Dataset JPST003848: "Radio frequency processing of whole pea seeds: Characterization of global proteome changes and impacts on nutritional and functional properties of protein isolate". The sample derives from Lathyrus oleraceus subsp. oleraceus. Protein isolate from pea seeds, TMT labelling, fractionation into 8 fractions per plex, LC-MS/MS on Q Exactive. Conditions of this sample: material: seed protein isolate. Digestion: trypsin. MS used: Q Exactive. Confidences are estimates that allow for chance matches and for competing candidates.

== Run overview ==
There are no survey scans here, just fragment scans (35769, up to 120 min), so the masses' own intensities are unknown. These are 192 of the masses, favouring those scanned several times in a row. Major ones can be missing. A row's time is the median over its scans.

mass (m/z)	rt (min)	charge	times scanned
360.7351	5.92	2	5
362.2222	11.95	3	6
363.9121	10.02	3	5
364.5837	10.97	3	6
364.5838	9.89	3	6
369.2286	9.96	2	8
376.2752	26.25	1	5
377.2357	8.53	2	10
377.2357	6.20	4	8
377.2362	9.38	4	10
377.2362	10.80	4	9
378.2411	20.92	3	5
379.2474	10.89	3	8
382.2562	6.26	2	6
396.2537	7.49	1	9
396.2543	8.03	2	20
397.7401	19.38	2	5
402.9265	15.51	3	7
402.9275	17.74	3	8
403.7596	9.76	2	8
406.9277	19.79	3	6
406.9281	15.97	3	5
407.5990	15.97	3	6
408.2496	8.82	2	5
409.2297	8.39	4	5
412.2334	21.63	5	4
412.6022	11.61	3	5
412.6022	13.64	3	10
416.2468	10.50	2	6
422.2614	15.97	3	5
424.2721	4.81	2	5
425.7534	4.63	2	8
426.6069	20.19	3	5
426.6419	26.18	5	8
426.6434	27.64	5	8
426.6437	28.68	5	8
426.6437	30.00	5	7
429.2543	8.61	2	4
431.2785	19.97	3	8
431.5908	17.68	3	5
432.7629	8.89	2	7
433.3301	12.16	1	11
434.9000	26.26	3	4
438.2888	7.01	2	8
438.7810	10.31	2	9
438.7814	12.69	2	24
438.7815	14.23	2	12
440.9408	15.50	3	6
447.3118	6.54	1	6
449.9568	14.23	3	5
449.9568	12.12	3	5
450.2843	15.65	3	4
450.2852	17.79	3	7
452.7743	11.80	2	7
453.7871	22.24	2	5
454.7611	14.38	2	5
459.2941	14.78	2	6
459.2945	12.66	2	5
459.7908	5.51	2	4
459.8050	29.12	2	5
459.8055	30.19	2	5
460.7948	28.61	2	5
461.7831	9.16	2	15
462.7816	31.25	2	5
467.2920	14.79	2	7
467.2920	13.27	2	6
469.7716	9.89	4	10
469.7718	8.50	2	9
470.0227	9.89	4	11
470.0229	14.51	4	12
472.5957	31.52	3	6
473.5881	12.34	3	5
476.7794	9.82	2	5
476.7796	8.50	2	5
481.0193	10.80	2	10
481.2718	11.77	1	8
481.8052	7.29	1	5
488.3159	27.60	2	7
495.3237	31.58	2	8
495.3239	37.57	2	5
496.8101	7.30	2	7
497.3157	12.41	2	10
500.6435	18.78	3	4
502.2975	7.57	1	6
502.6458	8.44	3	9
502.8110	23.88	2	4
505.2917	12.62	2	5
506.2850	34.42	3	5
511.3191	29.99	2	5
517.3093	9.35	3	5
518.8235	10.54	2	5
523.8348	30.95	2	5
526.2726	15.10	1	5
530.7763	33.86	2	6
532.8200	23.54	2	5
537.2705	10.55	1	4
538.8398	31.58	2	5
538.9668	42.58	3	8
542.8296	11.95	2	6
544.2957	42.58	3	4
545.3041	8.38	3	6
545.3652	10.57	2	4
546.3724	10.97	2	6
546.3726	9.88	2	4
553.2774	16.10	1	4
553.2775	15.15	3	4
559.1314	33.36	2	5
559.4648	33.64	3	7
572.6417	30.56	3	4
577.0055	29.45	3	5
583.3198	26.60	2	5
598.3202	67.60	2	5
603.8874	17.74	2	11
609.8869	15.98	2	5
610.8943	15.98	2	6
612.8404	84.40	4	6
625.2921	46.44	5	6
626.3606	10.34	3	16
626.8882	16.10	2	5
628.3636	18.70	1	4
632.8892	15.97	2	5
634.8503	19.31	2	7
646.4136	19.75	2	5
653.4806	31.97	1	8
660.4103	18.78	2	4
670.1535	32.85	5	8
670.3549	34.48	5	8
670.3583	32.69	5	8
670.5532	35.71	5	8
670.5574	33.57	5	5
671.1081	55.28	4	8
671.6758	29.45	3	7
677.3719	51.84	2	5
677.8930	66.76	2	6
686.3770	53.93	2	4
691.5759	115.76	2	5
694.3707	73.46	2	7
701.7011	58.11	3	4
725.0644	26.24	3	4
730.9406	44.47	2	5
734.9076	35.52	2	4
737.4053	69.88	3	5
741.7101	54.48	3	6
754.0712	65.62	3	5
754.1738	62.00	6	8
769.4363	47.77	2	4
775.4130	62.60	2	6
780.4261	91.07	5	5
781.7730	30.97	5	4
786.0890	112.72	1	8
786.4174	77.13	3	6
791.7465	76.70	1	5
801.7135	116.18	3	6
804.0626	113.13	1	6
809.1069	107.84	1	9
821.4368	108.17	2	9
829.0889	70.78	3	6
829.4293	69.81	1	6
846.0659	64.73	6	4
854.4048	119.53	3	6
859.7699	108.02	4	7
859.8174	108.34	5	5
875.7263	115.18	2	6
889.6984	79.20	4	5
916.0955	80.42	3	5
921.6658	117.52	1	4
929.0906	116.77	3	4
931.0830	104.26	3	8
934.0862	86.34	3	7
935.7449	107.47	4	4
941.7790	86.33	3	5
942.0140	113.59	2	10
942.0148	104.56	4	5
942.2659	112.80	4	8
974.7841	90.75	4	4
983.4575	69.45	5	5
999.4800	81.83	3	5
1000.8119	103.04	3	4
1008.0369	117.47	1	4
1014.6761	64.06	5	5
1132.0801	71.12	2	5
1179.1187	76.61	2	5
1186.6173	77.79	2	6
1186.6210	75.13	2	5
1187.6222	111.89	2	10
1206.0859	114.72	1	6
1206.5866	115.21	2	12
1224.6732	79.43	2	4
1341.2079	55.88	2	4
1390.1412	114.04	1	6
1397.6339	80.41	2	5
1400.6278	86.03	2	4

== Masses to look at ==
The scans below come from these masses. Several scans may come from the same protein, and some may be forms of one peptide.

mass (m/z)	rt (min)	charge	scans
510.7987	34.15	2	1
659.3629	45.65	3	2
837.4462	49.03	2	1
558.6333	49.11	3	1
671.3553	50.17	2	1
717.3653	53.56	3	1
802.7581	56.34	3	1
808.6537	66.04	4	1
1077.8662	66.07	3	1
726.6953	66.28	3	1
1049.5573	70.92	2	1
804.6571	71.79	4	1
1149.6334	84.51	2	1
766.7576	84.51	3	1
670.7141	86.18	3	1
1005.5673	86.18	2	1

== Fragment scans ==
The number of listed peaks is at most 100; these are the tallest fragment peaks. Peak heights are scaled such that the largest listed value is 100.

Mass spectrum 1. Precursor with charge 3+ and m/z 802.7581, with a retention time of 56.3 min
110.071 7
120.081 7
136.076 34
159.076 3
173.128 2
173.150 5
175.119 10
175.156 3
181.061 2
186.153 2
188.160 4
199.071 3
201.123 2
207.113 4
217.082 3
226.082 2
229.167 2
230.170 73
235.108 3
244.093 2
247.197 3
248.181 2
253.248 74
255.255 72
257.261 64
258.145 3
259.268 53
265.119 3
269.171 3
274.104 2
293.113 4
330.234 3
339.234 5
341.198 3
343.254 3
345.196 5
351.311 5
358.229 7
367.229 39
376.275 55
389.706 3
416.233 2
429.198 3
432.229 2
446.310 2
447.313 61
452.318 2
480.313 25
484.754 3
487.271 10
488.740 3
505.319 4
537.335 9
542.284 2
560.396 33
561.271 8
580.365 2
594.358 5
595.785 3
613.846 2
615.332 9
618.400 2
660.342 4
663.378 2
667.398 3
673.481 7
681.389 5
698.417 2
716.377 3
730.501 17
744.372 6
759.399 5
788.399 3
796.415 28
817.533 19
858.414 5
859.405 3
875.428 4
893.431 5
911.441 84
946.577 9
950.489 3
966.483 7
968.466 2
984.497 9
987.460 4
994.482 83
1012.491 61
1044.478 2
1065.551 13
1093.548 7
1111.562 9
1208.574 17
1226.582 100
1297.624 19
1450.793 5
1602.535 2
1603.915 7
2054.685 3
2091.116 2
Matches:
#1 (+229.16)-HIGGSDDTVDAYESGLLAK(+229.16) (0.99)
Explained peaks: 110.071 imm H, 136.076 imm Y, 173.128 int. TV-CO, 199.071 int. DT-H2O, 201.123 int. TV, 207.113 int. AY-CO, 217.082 int. DT, 230.170 tag ion, 235.108 int. AY, 258.145 int. SGL, 265.119 int. YE-CO, 269.171 b3++, 274.104 int. ESG, 293.113 int. YE, 339.234 a1, 341.198 b5++, 367.229 b1, 376.275 y1, 389.706 b6-H2O++, 447.313 y2, 452.318 a2, 480.313 b2, 537.335 b3, 560.396 y3, 594.358 b4, 663.378 b5-H2O, 673.481 y4, 681.389 b5, 730.501 y5, 796.415 b6, 817.533 y6, 893.431 b7-H2O, 911.441 b7, 946.577 y7, 984.497 a8, 994.482 b8-H2O, 1012.491 b8, 1093.548 b9-H2O, 1111.562 b9, 1208.574 b10-H2O, 1226.582 b10, 1297.624 b11

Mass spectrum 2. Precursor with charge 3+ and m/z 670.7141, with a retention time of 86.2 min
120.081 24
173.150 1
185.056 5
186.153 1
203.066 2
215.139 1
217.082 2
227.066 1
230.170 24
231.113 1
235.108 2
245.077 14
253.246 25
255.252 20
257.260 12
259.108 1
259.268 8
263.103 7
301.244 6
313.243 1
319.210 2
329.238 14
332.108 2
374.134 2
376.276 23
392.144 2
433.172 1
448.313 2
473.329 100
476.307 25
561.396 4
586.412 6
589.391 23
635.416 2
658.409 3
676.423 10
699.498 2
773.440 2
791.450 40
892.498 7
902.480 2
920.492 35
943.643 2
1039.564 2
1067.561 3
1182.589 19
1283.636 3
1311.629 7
Matches:
#1 (+229.16)-VFISDEFDELLPK(+229.16) (0.99)
Explained peaks: 120.081 imm F, 185.056 int. SD-H2O, 203.066 int. SD, 217.082 int. DE-CO, 227.066 int. DE-H2O, 230.170 tag ion, 235.108 int. FD-CO, 245.077 int. DE, 263.103 int. FD, 301.244 a1, 329.238 b1, 332.108 int. SDE, 374.134 int. DEF-H2O, 376.276 y1, 392.144 int. DEF, 448.313 a2, 473.329 y2, 476.307 b2, 561.396 a3, 586.412 y3, 589.391 b3, 658.409 b4-H2O, 676.423 b4, 699.498 y4, 773.440 b5-H2O, 791.450 b5, 892.498 a6, 902.480 b6-H2O, 920.492 b6, 1039.564 a7, 1067.561 b7, 1182.589 b8, 1283.636 a9, 1311.629 b9

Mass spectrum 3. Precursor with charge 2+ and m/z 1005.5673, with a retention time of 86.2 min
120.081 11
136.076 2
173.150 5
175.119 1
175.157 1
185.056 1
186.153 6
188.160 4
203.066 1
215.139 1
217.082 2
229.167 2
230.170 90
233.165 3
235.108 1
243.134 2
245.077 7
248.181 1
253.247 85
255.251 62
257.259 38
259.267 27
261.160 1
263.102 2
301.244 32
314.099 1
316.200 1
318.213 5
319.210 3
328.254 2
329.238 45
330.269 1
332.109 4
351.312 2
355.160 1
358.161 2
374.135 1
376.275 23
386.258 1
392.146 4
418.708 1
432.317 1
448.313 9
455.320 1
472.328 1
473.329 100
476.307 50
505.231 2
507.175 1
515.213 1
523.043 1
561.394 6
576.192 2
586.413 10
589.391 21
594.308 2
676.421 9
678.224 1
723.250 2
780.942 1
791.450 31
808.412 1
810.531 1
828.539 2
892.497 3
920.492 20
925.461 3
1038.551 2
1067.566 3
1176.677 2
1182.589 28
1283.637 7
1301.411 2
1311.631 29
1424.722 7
Same neutral mass as scan 2, at another charge and at about the same time. Shared peaks include scan 2's b5, b6, b7, b8, b9, y1, y2 and y3.
Matches:
#1 (+229.16)-VFISDEFDELLPK(+229.16) (0.99)
Explained peaks: 120.081 imm F, 185.056 int. SD-H2O, 203.066 int. SD, 215.139 int. EL-CO, 217.082 int. DE-CO, 230.170 tag ion, 233.165 int. FI-CO, 235.108 int. FD-CO, 243.134 int. EL, 245.077 int. DE, 261.160 int. FI, 263.102 int. FD, 301.244 a1, 314.099 int. SDE-H2O, 329.238 b1, 332.109 int. SDE, 358.161 int. DEL, 374.135 int. DEF-H2O, 376.275 y1, 392.146 int. DEF, 448.313 a2, 455.320 y2-H2O, 473.329 y2, 476.307 b2, 505.231 int. FDEL, 507.175 int. DEFD, 561.394 a3, 586.413 y3, 589.391 b3, 676.421 b4, 791.450 b5, 810.531 y5-H2O, 828.539 y5, 892.497 a6, 920.492 b6, 1067.566 b7, 1182.589 b8, 1283.637 a9, 1311.631 b9, 1424.722 b10

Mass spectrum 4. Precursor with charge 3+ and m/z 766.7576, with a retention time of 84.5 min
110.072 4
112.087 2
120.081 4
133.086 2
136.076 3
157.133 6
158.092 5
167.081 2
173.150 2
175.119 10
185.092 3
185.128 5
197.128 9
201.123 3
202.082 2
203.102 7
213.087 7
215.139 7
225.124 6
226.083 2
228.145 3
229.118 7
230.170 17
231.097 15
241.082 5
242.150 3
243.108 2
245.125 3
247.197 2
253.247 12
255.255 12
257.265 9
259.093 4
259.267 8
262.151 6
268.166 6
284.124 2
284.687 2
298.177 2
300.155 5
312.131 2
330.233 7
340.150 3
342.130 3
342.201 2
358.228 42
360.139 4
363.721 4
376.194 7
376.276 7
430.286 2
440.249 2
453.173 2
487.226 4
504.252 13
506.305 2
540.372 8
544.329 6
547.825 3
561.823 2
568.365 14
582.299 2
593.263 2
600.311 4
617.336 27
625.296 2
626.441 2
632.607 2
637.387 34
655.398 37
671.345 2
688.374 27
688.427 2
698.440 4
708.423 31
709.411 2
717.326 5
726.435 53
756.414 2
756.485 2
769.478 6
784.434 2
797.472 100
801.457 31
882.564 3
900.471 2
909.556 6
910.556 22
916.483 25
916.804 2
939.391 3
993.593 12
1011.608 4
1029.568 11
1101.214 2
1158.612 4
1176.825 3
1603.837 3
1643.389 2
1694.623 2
Matches:
#1 (+229.16)-QPLSAALTEELDLALQNSR (0.99)
Explained peaks: 112.087 imm R-NH3, 157.133 int. AL-CO, 158.092 y1-NH3, 175.119 y1, 185.128 int. AL, 197.128 int. LT-H2O, 201.123 int. LS, 202.082 int. NS, 203.102 int. TE-CO, 213.087 int. TE-H2O, 215.139 int. LT, 229.118 int. LD, 230.170 tag ion, 231.097 int. TE, 241.082 int. EE-H2O, 242.150 int. LQ, 243.108 int. QN, 245.125 y2-NH3, 259.093 int. EE, 262.151 y2, 298.177 int. PLS, 300.155 int. DLA, 330.233 a1, 342.130 int. TEE-H2O, 342.201 int. LDL, 358.228 b1, 360.139 int. TEE, 376.194 y3, 440.249 int. PLSAA, 487.226 y4-NH3, 504.252 y4, 540.372 a3, 568.365 b3, 600.311 y5-NH3, 617.336 y5, 637.387 b4-H2O, 655.398 b4, 671.345 y6-NH3, 688.374 y6, 698.440 a5, 708.423 b5-H2O, 709.411 b5-NH3, 726.435 b5, 769.478 a6, 784.434 y7-NH3, 797.472 b6, 801.457 y7, 882.564 a7, 910.556 b7, 916.483 y8, 993.593 b8-H2O, 1011.608 b8, 1029.568 y9, 1158.612 y10

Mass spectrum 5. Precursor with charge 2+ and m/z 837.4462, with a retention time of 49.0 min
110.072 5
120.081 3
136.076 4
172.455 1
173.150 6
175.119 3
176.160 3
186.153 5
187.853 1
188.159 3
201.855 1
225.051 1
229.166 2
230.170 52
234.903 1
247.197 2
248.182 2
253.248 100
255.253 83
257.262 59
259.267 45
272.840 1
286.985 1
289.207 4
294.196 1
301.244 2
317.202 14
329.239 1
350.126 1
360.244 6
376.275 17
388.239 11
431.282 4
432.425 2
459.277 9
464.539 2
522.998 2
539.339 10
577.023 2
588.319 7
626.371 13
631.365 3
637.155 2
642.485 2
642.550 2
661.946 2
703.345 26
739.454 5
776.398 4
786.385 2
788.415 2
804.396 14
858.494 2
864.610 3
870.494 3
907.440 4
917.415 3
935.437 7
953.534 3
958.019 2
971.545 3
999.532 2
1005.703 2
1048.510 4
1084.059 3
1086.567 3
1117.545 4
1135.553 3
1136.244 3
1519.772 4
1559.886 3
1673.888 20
Matches:
#1 (+229.16)-SAAEDTMLSYK(+229.16) (0.99)
Explained peaks: 136.076 imm Y, 230.170 tag ion, 289.207 a1, 317.202 b1, 360.244 a2, 376.275 y1, 388.239 b2, 431.282 a3, 459.277 b3, 539.339 y2, 588.319 b4, 626.371 y3, 703.345 b5, 739.454 y4, 776.398 a6, 786.385 b6-H2O, 804.396 b6, 870.494 y5, 907.440 a7, 917.415 b7-H2O, 935.437 b7, 953.534 y6-H2O, 971.545 y6, 1048.510 b8, 1086.567 y7, 1117.545 b9-H2O, 1135.553 b9, 1673.888 prec

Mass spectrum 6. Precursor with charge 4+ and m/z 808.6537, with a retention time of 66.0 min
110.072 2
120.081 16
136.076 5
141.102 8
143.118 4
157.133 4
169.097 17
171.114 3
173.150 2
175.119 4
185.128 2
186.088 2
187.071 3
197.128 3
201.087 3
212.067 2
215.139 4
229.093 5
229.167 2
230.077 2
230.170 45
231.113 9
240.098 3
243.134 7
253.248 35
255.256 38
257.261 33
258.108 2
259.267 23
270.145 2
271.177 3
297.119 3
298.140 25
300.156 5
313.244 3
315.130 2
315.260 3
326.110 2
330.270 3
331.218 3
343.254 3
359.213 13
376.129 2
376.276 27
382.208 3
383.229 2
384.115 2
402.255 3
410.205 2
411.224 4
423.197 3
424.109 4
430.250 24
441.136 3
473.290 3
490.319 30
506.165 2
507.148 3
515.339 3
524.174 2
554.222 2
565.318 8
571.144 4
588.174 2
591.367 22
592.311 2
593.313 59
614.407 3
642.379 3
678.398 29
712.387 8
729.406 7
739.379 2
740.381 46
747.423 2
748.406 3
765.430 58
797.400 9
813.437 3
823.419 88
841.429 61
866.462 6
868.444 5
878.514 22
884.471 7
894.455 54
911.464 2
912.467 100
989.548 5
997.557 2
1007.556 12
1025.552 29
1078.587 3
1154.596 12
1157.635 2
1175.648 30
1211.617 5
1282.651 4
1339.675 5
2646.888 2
Matches:
#1 (+229.16)-EAYFTAIEGAGIDNNGGM(+15.99)PAEISSTNK(+229.16) (0.99)
Explained peaks: 120.081 imm F, 136.076 imm Y, 141.102 int. PA-CO, 143.118 int. GI-CO, 157.133 int. AI-CO, 169.097 int. PA, 171.114 int. GI, 185.128 int. AI, 186.088 int. GAG, 187.071 int. EG, 201.087 int. AE, 215.139 int. IE-CO, 229.093 int. NN, 230.077 int. DN, 230.170 tag ion, 240.098 int. EGA-H2O, 243.134 int. IE, 258.108 int. EGA, 298.140 int. PAE, 300.156 int. IEG, 315.130 int. EGAG, 331.218 a1, 359.213 b1, 376.129 int. NGGM(+15.99), 376.276 y1, 402.255 a2, 411.224 int. PAEI, 430.250 b2, 473.290 y2-NH3, 490.319 y2, 565.318 a3, 591.367 y3, 593.313 b3, 678.398 y4, 712.387 a4, 740.381 b4, 747.423 y5-H2O, 748.406 y5-NH3, 765.430 y5, 813.437 a5, 823.419 b5-H2O, 841.429 b5, 878.514 y6, 884.471 a6, 894.455 b6-H2O, 912.467 b6, 989.548 y7-H2O, 997.557 a7, 1007.556 y7, 1025.552 b7, 1078.587 y8, 1154.596 b8, 1157.635 y9-H2O, 1175.648 y9, 1211.617 b9, 1282.651 b10, 1339.675 b11

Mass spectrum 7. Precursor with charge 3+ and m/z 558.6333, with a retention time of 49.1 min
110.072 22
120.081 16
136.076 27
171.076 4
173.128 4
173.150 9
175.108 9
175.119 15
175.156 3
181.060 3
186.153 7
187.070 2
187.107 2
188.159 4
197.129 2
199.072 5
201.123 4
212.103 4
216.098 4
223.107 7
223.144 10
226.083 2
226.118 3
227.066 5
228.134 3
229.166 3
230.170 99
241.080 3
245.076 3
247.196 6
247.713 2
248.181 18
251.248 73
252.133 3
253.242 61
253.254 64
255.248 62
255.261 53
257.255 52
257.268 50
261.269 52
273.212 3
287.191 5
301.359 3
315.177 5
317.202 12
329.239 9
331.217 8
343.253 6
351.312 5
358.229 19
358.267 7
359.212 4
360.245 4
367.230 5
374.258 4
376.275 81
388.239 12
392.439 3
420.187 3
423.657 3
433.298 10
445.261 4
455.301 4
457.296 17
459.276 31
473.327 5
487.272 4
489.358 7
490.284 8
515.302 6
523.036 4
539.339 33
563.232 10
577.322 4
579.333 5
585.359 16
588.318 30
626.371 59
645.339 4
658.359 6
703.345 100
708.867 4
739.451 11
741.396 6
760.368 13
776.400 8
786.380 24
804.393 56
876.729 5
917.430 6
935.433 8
The same neutral mass as scan 5, in a different charge state and at about the same time. Recurring here: scan 5's b4, b5, b6, b7, y1, y2, y3 and y4.
Matches:
#1 (+229.16)-SAAEDTMLSYK(+229.16) (0.99)
Explained peaks: 136.076 imm Y, 230.170 tag ion, 317.202 b1, 358.267 y1-H2O, 360.245 a2, 376.275 y1, 388.239 b2, 459.276 b3, 539.339 y2, 588.318 b4, 626.371 y3, 703.345 b5, 739.451 y4, 776.400 a6, 786.380 b6-H2O, 804.393 b6, 917.430 b7-H2O, 935.433 b7

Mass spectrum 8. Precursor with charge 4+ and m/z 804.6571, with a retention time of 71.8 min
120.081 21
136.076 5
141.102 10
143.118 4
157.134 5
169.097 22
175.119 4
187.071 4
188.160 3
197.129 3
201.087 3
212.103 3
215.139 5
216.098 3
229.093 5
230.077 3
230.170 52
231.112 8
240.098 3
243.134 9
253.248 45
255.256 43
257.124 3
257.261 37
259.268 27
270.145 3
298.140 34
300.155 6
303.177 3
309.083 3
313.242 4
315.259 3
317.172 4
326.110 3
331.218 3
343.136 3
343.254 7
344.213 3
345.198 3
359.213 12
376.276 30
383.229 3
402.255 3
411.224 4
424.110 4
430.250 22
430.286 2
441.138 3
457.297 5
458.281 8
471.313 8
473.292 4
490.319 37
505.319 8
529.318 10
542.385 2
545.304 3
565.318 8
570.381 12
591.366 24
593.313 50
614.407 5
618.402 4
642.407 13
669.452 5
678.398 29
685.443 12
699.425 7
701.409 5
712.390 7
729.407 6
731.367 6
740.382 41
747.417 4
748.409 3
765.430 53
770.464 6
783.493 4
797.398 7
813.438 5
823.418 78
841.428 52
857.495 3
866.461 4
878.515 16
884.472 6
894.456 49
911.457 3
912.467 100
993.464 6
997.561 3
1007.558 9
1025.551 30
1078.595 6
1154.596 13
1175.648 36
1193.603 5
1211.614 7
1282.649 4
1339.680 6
Relative to scan 6, this peptide measures about 15.99 Da lighter. Shared peaks include scan 6's y2, y3, y4, y5, y6, y7, y8 and y9.
Matches:
#1 (+229.16)-EAYFTAIEGAGIDNNGGMPAEISSTNK(+229.16) (0.99)
Explained peaks: 120.081 imm F, 136.076 imm Y, 141.102 int. PA-CO, 169.097 int. PA, 187.071 int. EG, 201.087 int. AE, 215.139 int. IE-CO, 216.098 int. TN, 229.093 int. NN, 230.077 int. DN, 230.170 tag ion, 243.134 int. IE, 298.140 int. PAE, 300.155 int. IEG, 331.218 a1, 343.136 int. NNGG, 359.213 b1, 376.276 y1, 402.255 a2, 411.224 int. PAEI, 430.250 b2, 473.292 y2-NH3, 490.319 y2, 565.318 a3, 591.366 y3, 593.313 b3, 678.398 y4, 712.390 a4, 740.382 b4, 747.417 y5-H2O, 748.409 y5-NH3, 765.430 y5, 813.438 a5, 823.418 b5-H2O, 841.428 b5, 878.515 y6, 884.472 a6, 894.456 b6-H2O, 912.467 b6, 997.561 a7, 1007.558 y7, 1025.551 b7, 1078.595 y8, 1154.596 b8, 1175.648 y9, 1193.603 b9-H2O, 1211.614 b9, 1282.649 b10, 1339.680 b11

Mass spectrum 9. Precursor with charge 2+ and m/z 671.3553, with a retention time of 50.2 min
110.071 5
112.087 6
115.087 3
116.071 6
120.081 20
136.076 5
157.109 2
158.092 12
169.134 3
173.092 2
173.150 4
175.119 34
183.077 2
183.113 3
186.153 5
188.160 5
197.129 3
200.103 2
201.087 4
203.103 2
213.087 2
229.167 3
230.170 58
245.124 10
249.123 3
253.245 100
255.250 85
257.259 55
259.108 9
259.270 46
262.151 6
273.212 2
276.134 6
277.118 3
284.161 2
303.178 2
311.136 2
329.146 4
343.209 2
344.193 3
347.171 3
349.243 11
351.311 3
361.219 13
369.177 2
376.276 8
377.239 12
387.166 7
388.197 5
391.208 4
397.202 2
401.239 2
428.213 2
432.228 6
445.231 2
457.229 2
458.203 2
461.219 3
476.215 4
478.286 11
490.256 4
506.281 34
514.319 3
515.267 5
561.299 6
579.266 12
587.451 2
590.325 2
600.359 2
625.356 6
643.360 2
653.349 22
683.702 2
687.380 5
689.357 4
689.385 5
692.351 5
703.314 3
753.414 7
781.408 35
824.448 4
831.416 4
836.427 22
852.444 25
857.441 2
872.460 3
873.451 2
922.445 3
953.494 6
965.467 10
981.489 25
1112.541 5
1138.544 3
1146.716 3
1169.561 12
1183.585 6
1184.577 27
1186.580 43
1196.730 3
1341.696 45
Matches:
#1 (+229.16)-FEFQAEVSR (0.99)
Explained peaks: 112.087 imm R-NH3, 120.081 imm F, 157.109 y1-H2O, 158.092 y1-NH3, 175.119 y1, 230.170 tag ion, 245.124 y2-NH3, 262.151 y2, 311.136 int. QAE-H2O, 329.146 int. QAE, 343.209 y3-H2O, 344.193 y3-NH3, 347.171 int. FQA, 349.243 a1, 361.219 y3, 377.239 b1, 428.213 int. QAEV, 476.215 int. EFQA, 478.286 a2, 506.281 b2, 561.299 y5, 625.356 a3, 653.349 b3, 689.357 y6, 753.414 a4, 781.408 b4, 824.448 a5, 836.427 y7, 852.444 b5, 953.494 a6, 965.467 y8, 981.489 b6, 1341.696 prec

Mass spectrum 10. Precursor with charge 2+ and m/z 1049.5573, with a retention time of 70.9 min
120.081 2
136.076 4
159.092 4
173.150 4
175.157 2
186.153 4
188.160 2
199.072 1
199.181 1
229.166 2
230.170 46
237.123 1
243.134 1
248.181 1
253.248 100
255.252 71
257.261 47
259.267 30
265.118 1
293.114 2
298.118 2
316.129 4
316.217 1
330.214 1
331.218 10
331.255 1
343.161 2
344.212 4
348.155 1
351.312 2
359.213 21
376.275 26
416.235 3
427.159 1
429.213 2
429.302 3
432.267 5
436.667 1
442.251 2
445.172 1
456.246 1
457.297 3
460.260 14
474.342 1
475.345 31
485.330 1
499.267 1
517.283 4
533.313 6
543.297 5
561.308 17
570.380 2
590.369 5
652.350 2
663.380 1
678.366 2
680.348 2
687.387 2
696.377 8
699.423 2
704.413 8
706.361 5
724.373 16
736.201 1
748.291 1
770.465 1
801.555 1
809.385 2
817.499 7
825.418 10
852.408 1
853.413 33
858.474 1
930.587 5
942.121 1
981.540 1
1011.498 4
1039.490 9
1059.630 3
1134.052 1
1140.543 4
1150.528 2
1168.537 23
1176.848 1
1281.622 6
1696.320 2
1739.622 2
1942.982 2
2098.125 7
Matches:
#1 (+229.16)-ETTYEWELLNDVK(+229.16) (0.99)
Explained peaks: 136.076 imm Y, 159.092 imm W, 230.170 tag ion, 331.218 a1, 343.161 int. LND, 359.213 b1, 376.275 y1, 427.159 int. EWE-H2O, 429.213 int. WEL, 432.267 a2, 442.251 b2-H2O, 445.172 int. EWE, 456.246 int. LLND, 460.260 b2, 475.345 y2, 533.313 a3, 543.297 b3-H2O, 561.308 b3, 590.369 y3, 687.387 y4-NH3, 696.377 a4, 704.413 y4, 706.361 b4-H2O, 724.373 b4, 817.499 y5, 825.418 a5, 853.413 b5, 930.587 y6, 1011.498 a6, 1039.490 b6, 1059.630 y7, 1140.543 a7, 1150.528 b7-H2O, 1168.537 b7, 1281.622 b8, 2098.125 prec

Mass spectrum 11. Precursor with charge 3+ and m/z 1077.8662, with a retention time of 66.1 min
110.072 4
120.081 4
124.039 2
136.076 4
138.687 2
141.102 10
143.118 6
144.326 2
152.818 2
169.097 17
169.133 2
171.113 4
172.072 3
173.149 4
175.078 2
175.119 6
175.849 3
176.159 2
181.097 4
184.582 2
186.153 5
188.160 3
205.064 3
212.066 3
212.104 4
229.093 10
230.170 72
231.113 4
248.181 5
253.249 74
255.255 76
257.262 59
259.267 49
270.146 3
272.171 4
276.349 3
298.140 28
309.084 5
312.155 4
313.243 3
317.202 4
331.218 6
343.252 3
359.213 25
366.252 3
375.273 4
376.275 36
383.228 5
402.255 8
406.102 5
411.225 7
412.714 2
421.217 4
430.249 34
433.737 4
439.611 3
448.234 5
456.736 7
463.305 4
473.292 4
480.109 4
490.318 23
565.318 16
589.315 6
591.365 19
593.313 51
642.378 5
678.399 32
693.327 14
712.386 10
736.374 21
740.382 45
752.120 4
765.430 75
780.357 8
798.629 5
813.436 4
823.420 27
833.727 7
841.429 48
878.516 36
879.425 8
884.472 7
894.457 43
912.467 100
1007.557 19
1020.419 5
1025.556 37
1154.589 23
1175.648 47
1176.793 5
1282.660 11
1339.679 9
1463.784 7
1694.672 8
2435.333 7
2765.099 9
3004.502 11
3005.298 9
Same neutral mass as scan 6, in a different charge state and at about the same time. The peaks in common include scan 6's y1, y2, y3, y4, y5, y6, y7 and y9.
Matches:
#1 (+229.16)-EAYFTAIEGAGIDNNGGM(+15.99)PAEISSTNK(+229.16) (0.99)
Explained peaks: 120.081 imm F, 136.076 imm Y, 141.102 int. PA-CO, 143.118 int. GI-CO, 169.097 int. PA, 171.113 int. GI, 172.072 int. NG, 205.064 int. GM(+15.99), 229.093 int. NN, 230.170 tag ion, 298.140 int. PAE, 331.218 a1, 359.213 b1, 376.275 y1, 402.255 a2, 411.225 int. PAEI, 430.249 b2, 473.292 y2-NH3, 490.318 y2, 565.318 a3, 591.365 y3, 593.313 b3, 678.399 y4, 712.386 a4, 740.382 b4, 765.430 y5, 813.436 a5, 823.420 b5-H2O, 841.429 b5, 878.516 y6, 884.472 a6, 894.457 b6-H2O, 912.467 b6, 1007.557 y7, 1025.556 b7, 1154.589 b8, 1175.648 y9, 1282.660 b10, 1339.679 b11

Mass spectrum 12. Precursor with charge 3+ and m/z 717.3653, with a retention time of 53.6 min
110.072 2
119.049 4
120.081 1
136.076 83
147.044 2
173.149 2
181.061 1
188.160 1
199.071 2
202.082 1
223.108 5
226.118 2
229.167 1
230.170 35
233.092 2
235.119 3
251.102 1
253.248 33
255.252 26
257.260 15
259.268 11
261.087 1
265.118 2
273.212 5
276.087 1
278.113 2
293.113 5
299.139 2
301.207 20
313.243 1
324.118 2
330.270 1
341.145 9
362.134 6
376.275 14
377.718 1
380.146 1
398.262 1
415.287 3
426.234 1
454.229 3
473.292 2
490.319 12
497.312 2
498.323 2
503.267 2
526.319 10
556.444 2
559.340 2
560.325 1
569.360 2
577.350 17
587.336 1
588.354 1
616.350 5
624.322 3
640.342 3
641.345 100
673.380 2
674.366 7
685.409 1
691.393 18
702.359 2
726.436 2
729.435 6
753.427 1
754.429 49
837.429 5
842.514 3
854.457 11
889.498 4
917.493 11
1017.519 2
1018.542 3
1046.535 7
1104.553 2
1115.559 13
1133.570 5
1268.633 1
Matches:
#1 (+229.16)-APQDLYESYYNSNK(+229.16) (0.99)
Explained peaks: 136.076 imm Y, 202.082 int. NS, 223.108 int. SY-CO, 226.118 int. PQ, 230.170 tag ion, 233.092 int. SY-H2O, 251.102 int. SY, 265.118 int. YE-CO, 273.212 a1, 278.113 int. YN, 293.113 int. YE, 301.207 b1, 341.145 int. PQD, 362.134 int. YES-H2O, 376.275 y1, 380.146 int. YES, 398.262 b2, 454.229 int. PQDL, 473.292 y2-NH3, 490.319 y2, 498.323 a3, 526.319 b3, 559.340 y3-H2O, 560.325 y3-NH3, 577.350 y3, 624.322 b4-NH3, 641.345 b4, 673.380 y4-H2O, 674.366 y4-NH3, 691.393 y4, 726.436 a5, 754.429 b5, 837.429 y5-NH3, 854.457 y5, 889.498 a6, 917.493 b6, 1017.519 y6, 1018.542 a7, 1046.535 b7, 1104.553 y7, 1115.559 b8-H2O, 1133.570 b8

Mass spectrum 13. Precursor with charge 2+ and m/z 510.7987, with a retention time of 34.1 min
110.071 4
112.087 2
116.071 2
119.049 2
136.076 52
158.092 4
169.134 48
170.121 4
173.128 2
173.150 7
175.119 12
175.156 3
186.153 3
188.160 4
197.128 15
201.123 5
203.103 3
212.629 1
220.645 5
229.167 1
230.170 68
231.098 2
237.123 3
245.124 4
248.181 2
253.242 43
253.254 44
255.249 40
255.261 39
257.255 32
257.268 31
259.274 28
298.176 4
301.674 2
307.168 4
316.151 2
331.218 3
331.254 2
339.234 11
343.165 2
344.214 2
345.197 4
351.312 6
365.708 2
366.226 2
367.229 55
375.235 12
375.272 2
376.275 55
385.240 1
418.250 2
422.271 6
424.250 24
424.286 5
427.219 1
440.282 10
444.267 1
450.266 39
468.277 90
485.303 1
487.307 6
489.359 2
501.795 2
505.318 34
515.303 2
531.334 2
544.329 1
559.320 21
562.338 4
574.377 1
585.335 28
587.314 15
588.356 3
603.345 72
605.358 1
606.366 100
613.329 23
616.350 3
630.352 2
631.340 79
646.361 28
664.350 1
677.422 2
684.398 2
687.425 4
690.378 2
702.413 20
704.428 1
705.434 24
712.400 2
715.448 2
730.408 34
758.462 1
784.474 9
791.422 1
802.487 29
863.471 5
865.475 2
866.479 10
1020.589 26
Matches:
#1 (+229.16)-TSLDISR (0.85)
Explained peaks: 112.087 imm R-NH3, 158.092 y1-NH3, 175.119 y1, 230.170 tag ion, 237.123 y4-NH3++, 245.124 y2-NH3, 331.218 b1, 375.235 y3, 418.250 b2, 501.795 prec-H2O++, 531.334 b3, 585.335 y5-H2O, 603.345 y5, 646.361 b4, 690.378 y6, 1020.589 prec
Likely interfering peptide: (+229.16)-HTYVPVTEK(+229.16), charge 3, m/z 511.30; its peaks: 376.275 y1, 468.277 b2, 505.318 y2, 606.366 y3, 631.340 b3, 705.434 y4, 730.408 b4, 802.487 y5

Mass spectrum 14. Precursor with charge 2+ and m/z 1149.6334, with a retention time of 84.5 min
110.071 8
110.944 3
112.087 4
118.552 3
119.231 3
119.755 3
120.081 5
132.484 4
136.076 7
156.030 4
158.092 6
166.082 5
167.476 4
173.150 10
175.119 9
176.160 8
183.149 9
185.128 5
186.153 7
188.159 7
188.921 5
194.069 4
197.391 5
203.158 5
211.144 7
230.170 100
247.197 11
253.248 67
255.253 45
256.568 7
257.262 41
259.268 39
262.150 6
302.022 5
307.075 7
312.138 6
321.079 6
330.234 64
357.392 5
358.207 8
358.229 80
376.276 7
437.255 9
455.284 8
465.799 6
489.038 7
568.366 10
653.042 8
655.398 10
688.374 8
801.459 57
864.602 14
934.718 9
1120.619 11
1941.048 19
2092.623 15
Same neutral mass as scan 4, in a different charge state and at about the same time. The peaks in common include that scan's b1, b3, b4, y1, y2, y6 and y7.
Matches:
#1 (+229.16)-QPLSAALTEELDLALQNSR (0.90)
Explained peaks: 112.087 imm R-NH3, 158.092 y1-NH3, 175.119 y1, 230.170 tag ion, 262.150 y2, 330.234 a1, 358.229 b1, 455.284 b2, 568.366 b3, 655.398 b4, 688.374 y6, 801.459 y7

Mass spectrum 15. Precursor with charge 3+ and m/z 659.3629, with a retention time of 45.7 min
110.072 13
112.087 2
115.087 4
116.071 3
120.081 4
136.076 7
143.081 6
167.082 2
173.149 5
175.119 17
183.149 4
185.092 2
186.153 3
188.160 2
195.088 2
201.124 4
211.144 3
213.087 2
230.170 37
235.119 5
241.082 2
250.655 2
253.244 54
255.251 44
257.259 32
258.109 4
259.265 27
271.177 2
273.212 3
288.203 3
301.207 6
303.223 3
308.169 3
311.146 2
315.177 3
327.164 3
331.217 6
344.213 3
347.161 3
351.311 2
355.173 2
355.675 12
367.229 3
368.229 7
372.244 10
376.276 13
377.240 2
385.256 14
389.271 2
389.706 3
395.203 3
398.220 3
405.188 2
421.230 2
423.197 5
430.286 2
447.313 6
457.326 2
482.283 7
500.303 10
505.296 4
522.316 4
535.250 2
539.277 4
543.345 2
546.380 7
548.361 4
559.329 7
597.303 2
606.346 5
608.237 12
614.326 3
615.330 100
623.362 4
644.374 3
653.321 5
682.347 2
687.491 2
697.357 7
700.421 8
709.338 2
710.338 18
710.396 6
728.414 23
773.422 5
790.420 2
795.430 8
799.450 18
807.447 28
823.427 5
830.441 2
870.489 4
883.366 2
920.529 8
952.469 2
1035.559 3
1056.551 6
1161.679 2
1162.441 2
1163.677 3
Matches:
#1 (+229.16)-AAQDIAAADLPSTHPIR (0.99)
Explained peaks: 110.072 imm H, 112.087 imm R-NH3, 175.119 y1, 230.170 tag ion, 258.109 int. AAD, 271.177 y2-NH3, 273.212 a1, 288.203 y2, 301.207 b1, 368.229 y3-NH3, 372.244 b2, 385.256 y3, 423.197 int. PSTH, 500.303 b3, 522.316 y4, 615.330 b4, 623.362 y5, 700.421 a5, 710.396 y6, 728.414 b5, 790.420 y7-NH3, 799.450 b6, 807.447 y7, 870.489 b7, 920.529 y8, 1035.559 y9, 1056.551 b9

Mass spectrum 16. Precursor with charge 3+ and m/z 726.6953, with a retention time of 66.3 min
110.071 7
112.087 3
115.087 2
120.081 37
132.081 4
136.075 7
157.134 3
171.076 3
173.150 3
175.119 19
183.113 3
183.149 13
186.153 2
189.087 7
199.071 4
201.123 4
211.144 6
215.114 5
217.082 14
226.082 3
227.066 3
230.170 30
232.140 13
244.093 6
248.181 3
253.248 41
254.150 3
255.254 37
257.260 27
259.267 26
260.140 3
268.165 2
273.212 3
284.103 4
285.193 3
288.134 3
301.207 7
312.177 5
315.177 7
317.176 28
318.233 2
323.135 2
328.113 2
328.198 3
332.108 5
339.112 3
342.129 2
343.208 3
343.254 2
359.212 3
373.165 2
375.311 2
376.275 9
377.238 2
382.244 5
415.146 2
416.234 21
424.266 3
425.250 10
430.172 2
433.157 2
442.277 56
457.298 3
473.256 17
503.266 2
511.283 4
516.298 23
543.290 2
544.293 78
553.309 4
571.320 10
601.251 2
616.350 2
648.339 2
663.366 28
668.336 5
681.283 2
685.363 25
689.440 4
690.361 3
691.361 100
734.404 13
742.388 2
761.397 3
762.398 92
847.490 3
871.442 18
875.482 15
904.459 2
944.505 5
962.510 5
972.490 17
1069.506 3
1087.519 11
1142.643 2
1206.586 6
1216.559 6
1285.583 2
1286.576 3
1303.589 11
Matches:
#1 (+229.16)-ADGAFAISEDTWNEPIGR (0.99)
Explained peaks: 112.087 imm R-NH3, 120.081 imm F, 175.119 y1, 183.113 int. IS-H2O, 183.149 int. PI-CO, 189.087 int. SE-CO, 199.071 int. SE-H2O, 201.123 int. IS, 211.144 int. PI, 215.114 y2-NH3, 217.082 int. SE, 226.082 int. NE-H2O, 230.170 tag ion, 232.140 y2, 244.093 int. NE, 260.140 int. TW-CO, 268.165 int. PIG, 273.212 a1, 288.134 int. TW, 301.207 b1, 328.198 y3-NH3, 332.108 int. SED, 416.234 b2, 424.266 y4-H2O, 425.250 y4-NH3, 430.172 int. WNE, 433.157 int. SEDT, 442.277 y4, 473.256 b3, 516.298 a4, 544.293 b4, 553.309 y5-H2O, 571.320 y5, 663.366 a5, 668.336 y6-NH3, 685.363 y6, 691.361 b5, 734.404 a6, 762.398 b6, 847.490 a7, 871.442 y7, 875.482 b7, 944.505 b8-H2O, 962.510 b8, 972.490 y8, 1069.506 y9-H2O, 1087.519 y9, 1206.586 b10, 1216.559 y10, 1285.583 y11-H2O, 1286.576 y11-H2O iso1, 1303.589 y11

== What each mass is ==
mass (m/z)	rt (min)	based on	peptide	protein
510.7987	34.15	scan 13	(+229.16)-TSLDISR	Endoplasmin homolog (A0A9D4VYL1)
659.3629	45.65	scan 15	(+229.16)-AAQDIAAADLPSTHPIR	14-3-3-like protein B (A0A9D5AG37)
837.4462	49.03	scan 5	(+229.16)-SAAEDTMLSYK(+229.16)	14-3-3-like protein B (A0A9D5AG37)
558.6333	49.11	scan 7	(+229.16)-SAAEDTMLSYK(+229.16)	14-3-3-like protein B (A0A9D5AG37)
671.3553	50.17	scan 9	(+229.16)-FEFQAEVSR	Endoplasmin homolog (A0A9D4VYL1)
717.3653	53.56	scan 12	(+229.16)-APQDLYESYYNSNK(+229.16)	Endoplasmin homolog (A0A9D4VYL1)
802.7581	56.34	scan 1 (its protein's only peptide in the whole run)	(+229.16)-HIGGSDDTVDAYESGLLAK(+229.16)	Glutaredoxin-C4 (A0A9D5GYG8) (rests on one peptide)
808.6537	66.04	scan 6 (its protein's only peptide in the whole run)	(+229.16)-EAYFTAIEGAGIDNNGGM(+15.99)PAEISSTNK(+229.16)	Outer envelope pore protein 16-2, chloroplastic (A0A9D5AQE3) (rests on one peptide)
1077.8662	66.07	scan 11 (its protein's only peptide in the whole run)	(+229.16)-EAYFTAIEGAGIDNNGGM(+15.99)PAEISSTNK(+229.16)	Outer envelope pore protein 16-2, chloroplastic (A0A9D5AQE3) (rests on one peptide)
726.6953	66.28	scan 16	(+229.16)-ADGAFAISEDTWNEPIGR	Endoplasmin homolog (A0A9D4VYL1)
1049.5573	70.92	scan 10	(+229.16)-ETTYEWELLNDVK(+229.16)	Endoplasmin homolog (A0A9D4VYL1)
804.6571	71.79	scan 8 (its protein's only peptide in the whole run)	(+229.16)-EAYFTAIEGAGIDNNGGMPAEISSTNK(+229.16)	Outer envelope pore protein 16-2, chloroplastic (A0A9D5AQE3) (rests on one peptide)
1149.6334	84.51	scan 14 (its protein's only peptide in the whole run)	(+229.16)-QPLSAALTEELDLALQNSR	Glycine-rich protein (A0A9D5BC28) (rests on one peptide)
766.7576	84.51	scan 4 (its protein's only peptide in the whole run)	(+229.16)-QPLSAALTEELDLALQNSR	Glycine-rich protein (A0A9D5BC28) (rests on one peptide)
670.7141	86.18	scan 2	(+229.16)-VFISDEFDELLPK(+229.16)	Endoplasmin homolog (A0A9D4VYL1)
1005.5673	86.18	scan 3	(+229.16)-VFISDEFDELLPK(+229.16)	Endoplasmin homolog (A0A9D4VYL1)

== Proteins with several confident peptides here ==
- Scans 2, 3, 9, 10, 12, 13 and 16: 6 peptides of Endoplasmin homolog (KIW84_060072, A0A9D4VYL1). These scans cover residues 81-89, 229-246, 336-348, 403-416, 426-438 and 770-776 of its 817 residues.
- Scans 5, 7 and 15: 2 peptides of 14-3-3-like protein B (KIW84_051569, A0A9D5AG37). These scans cover residues 165-192 of its 264 residues.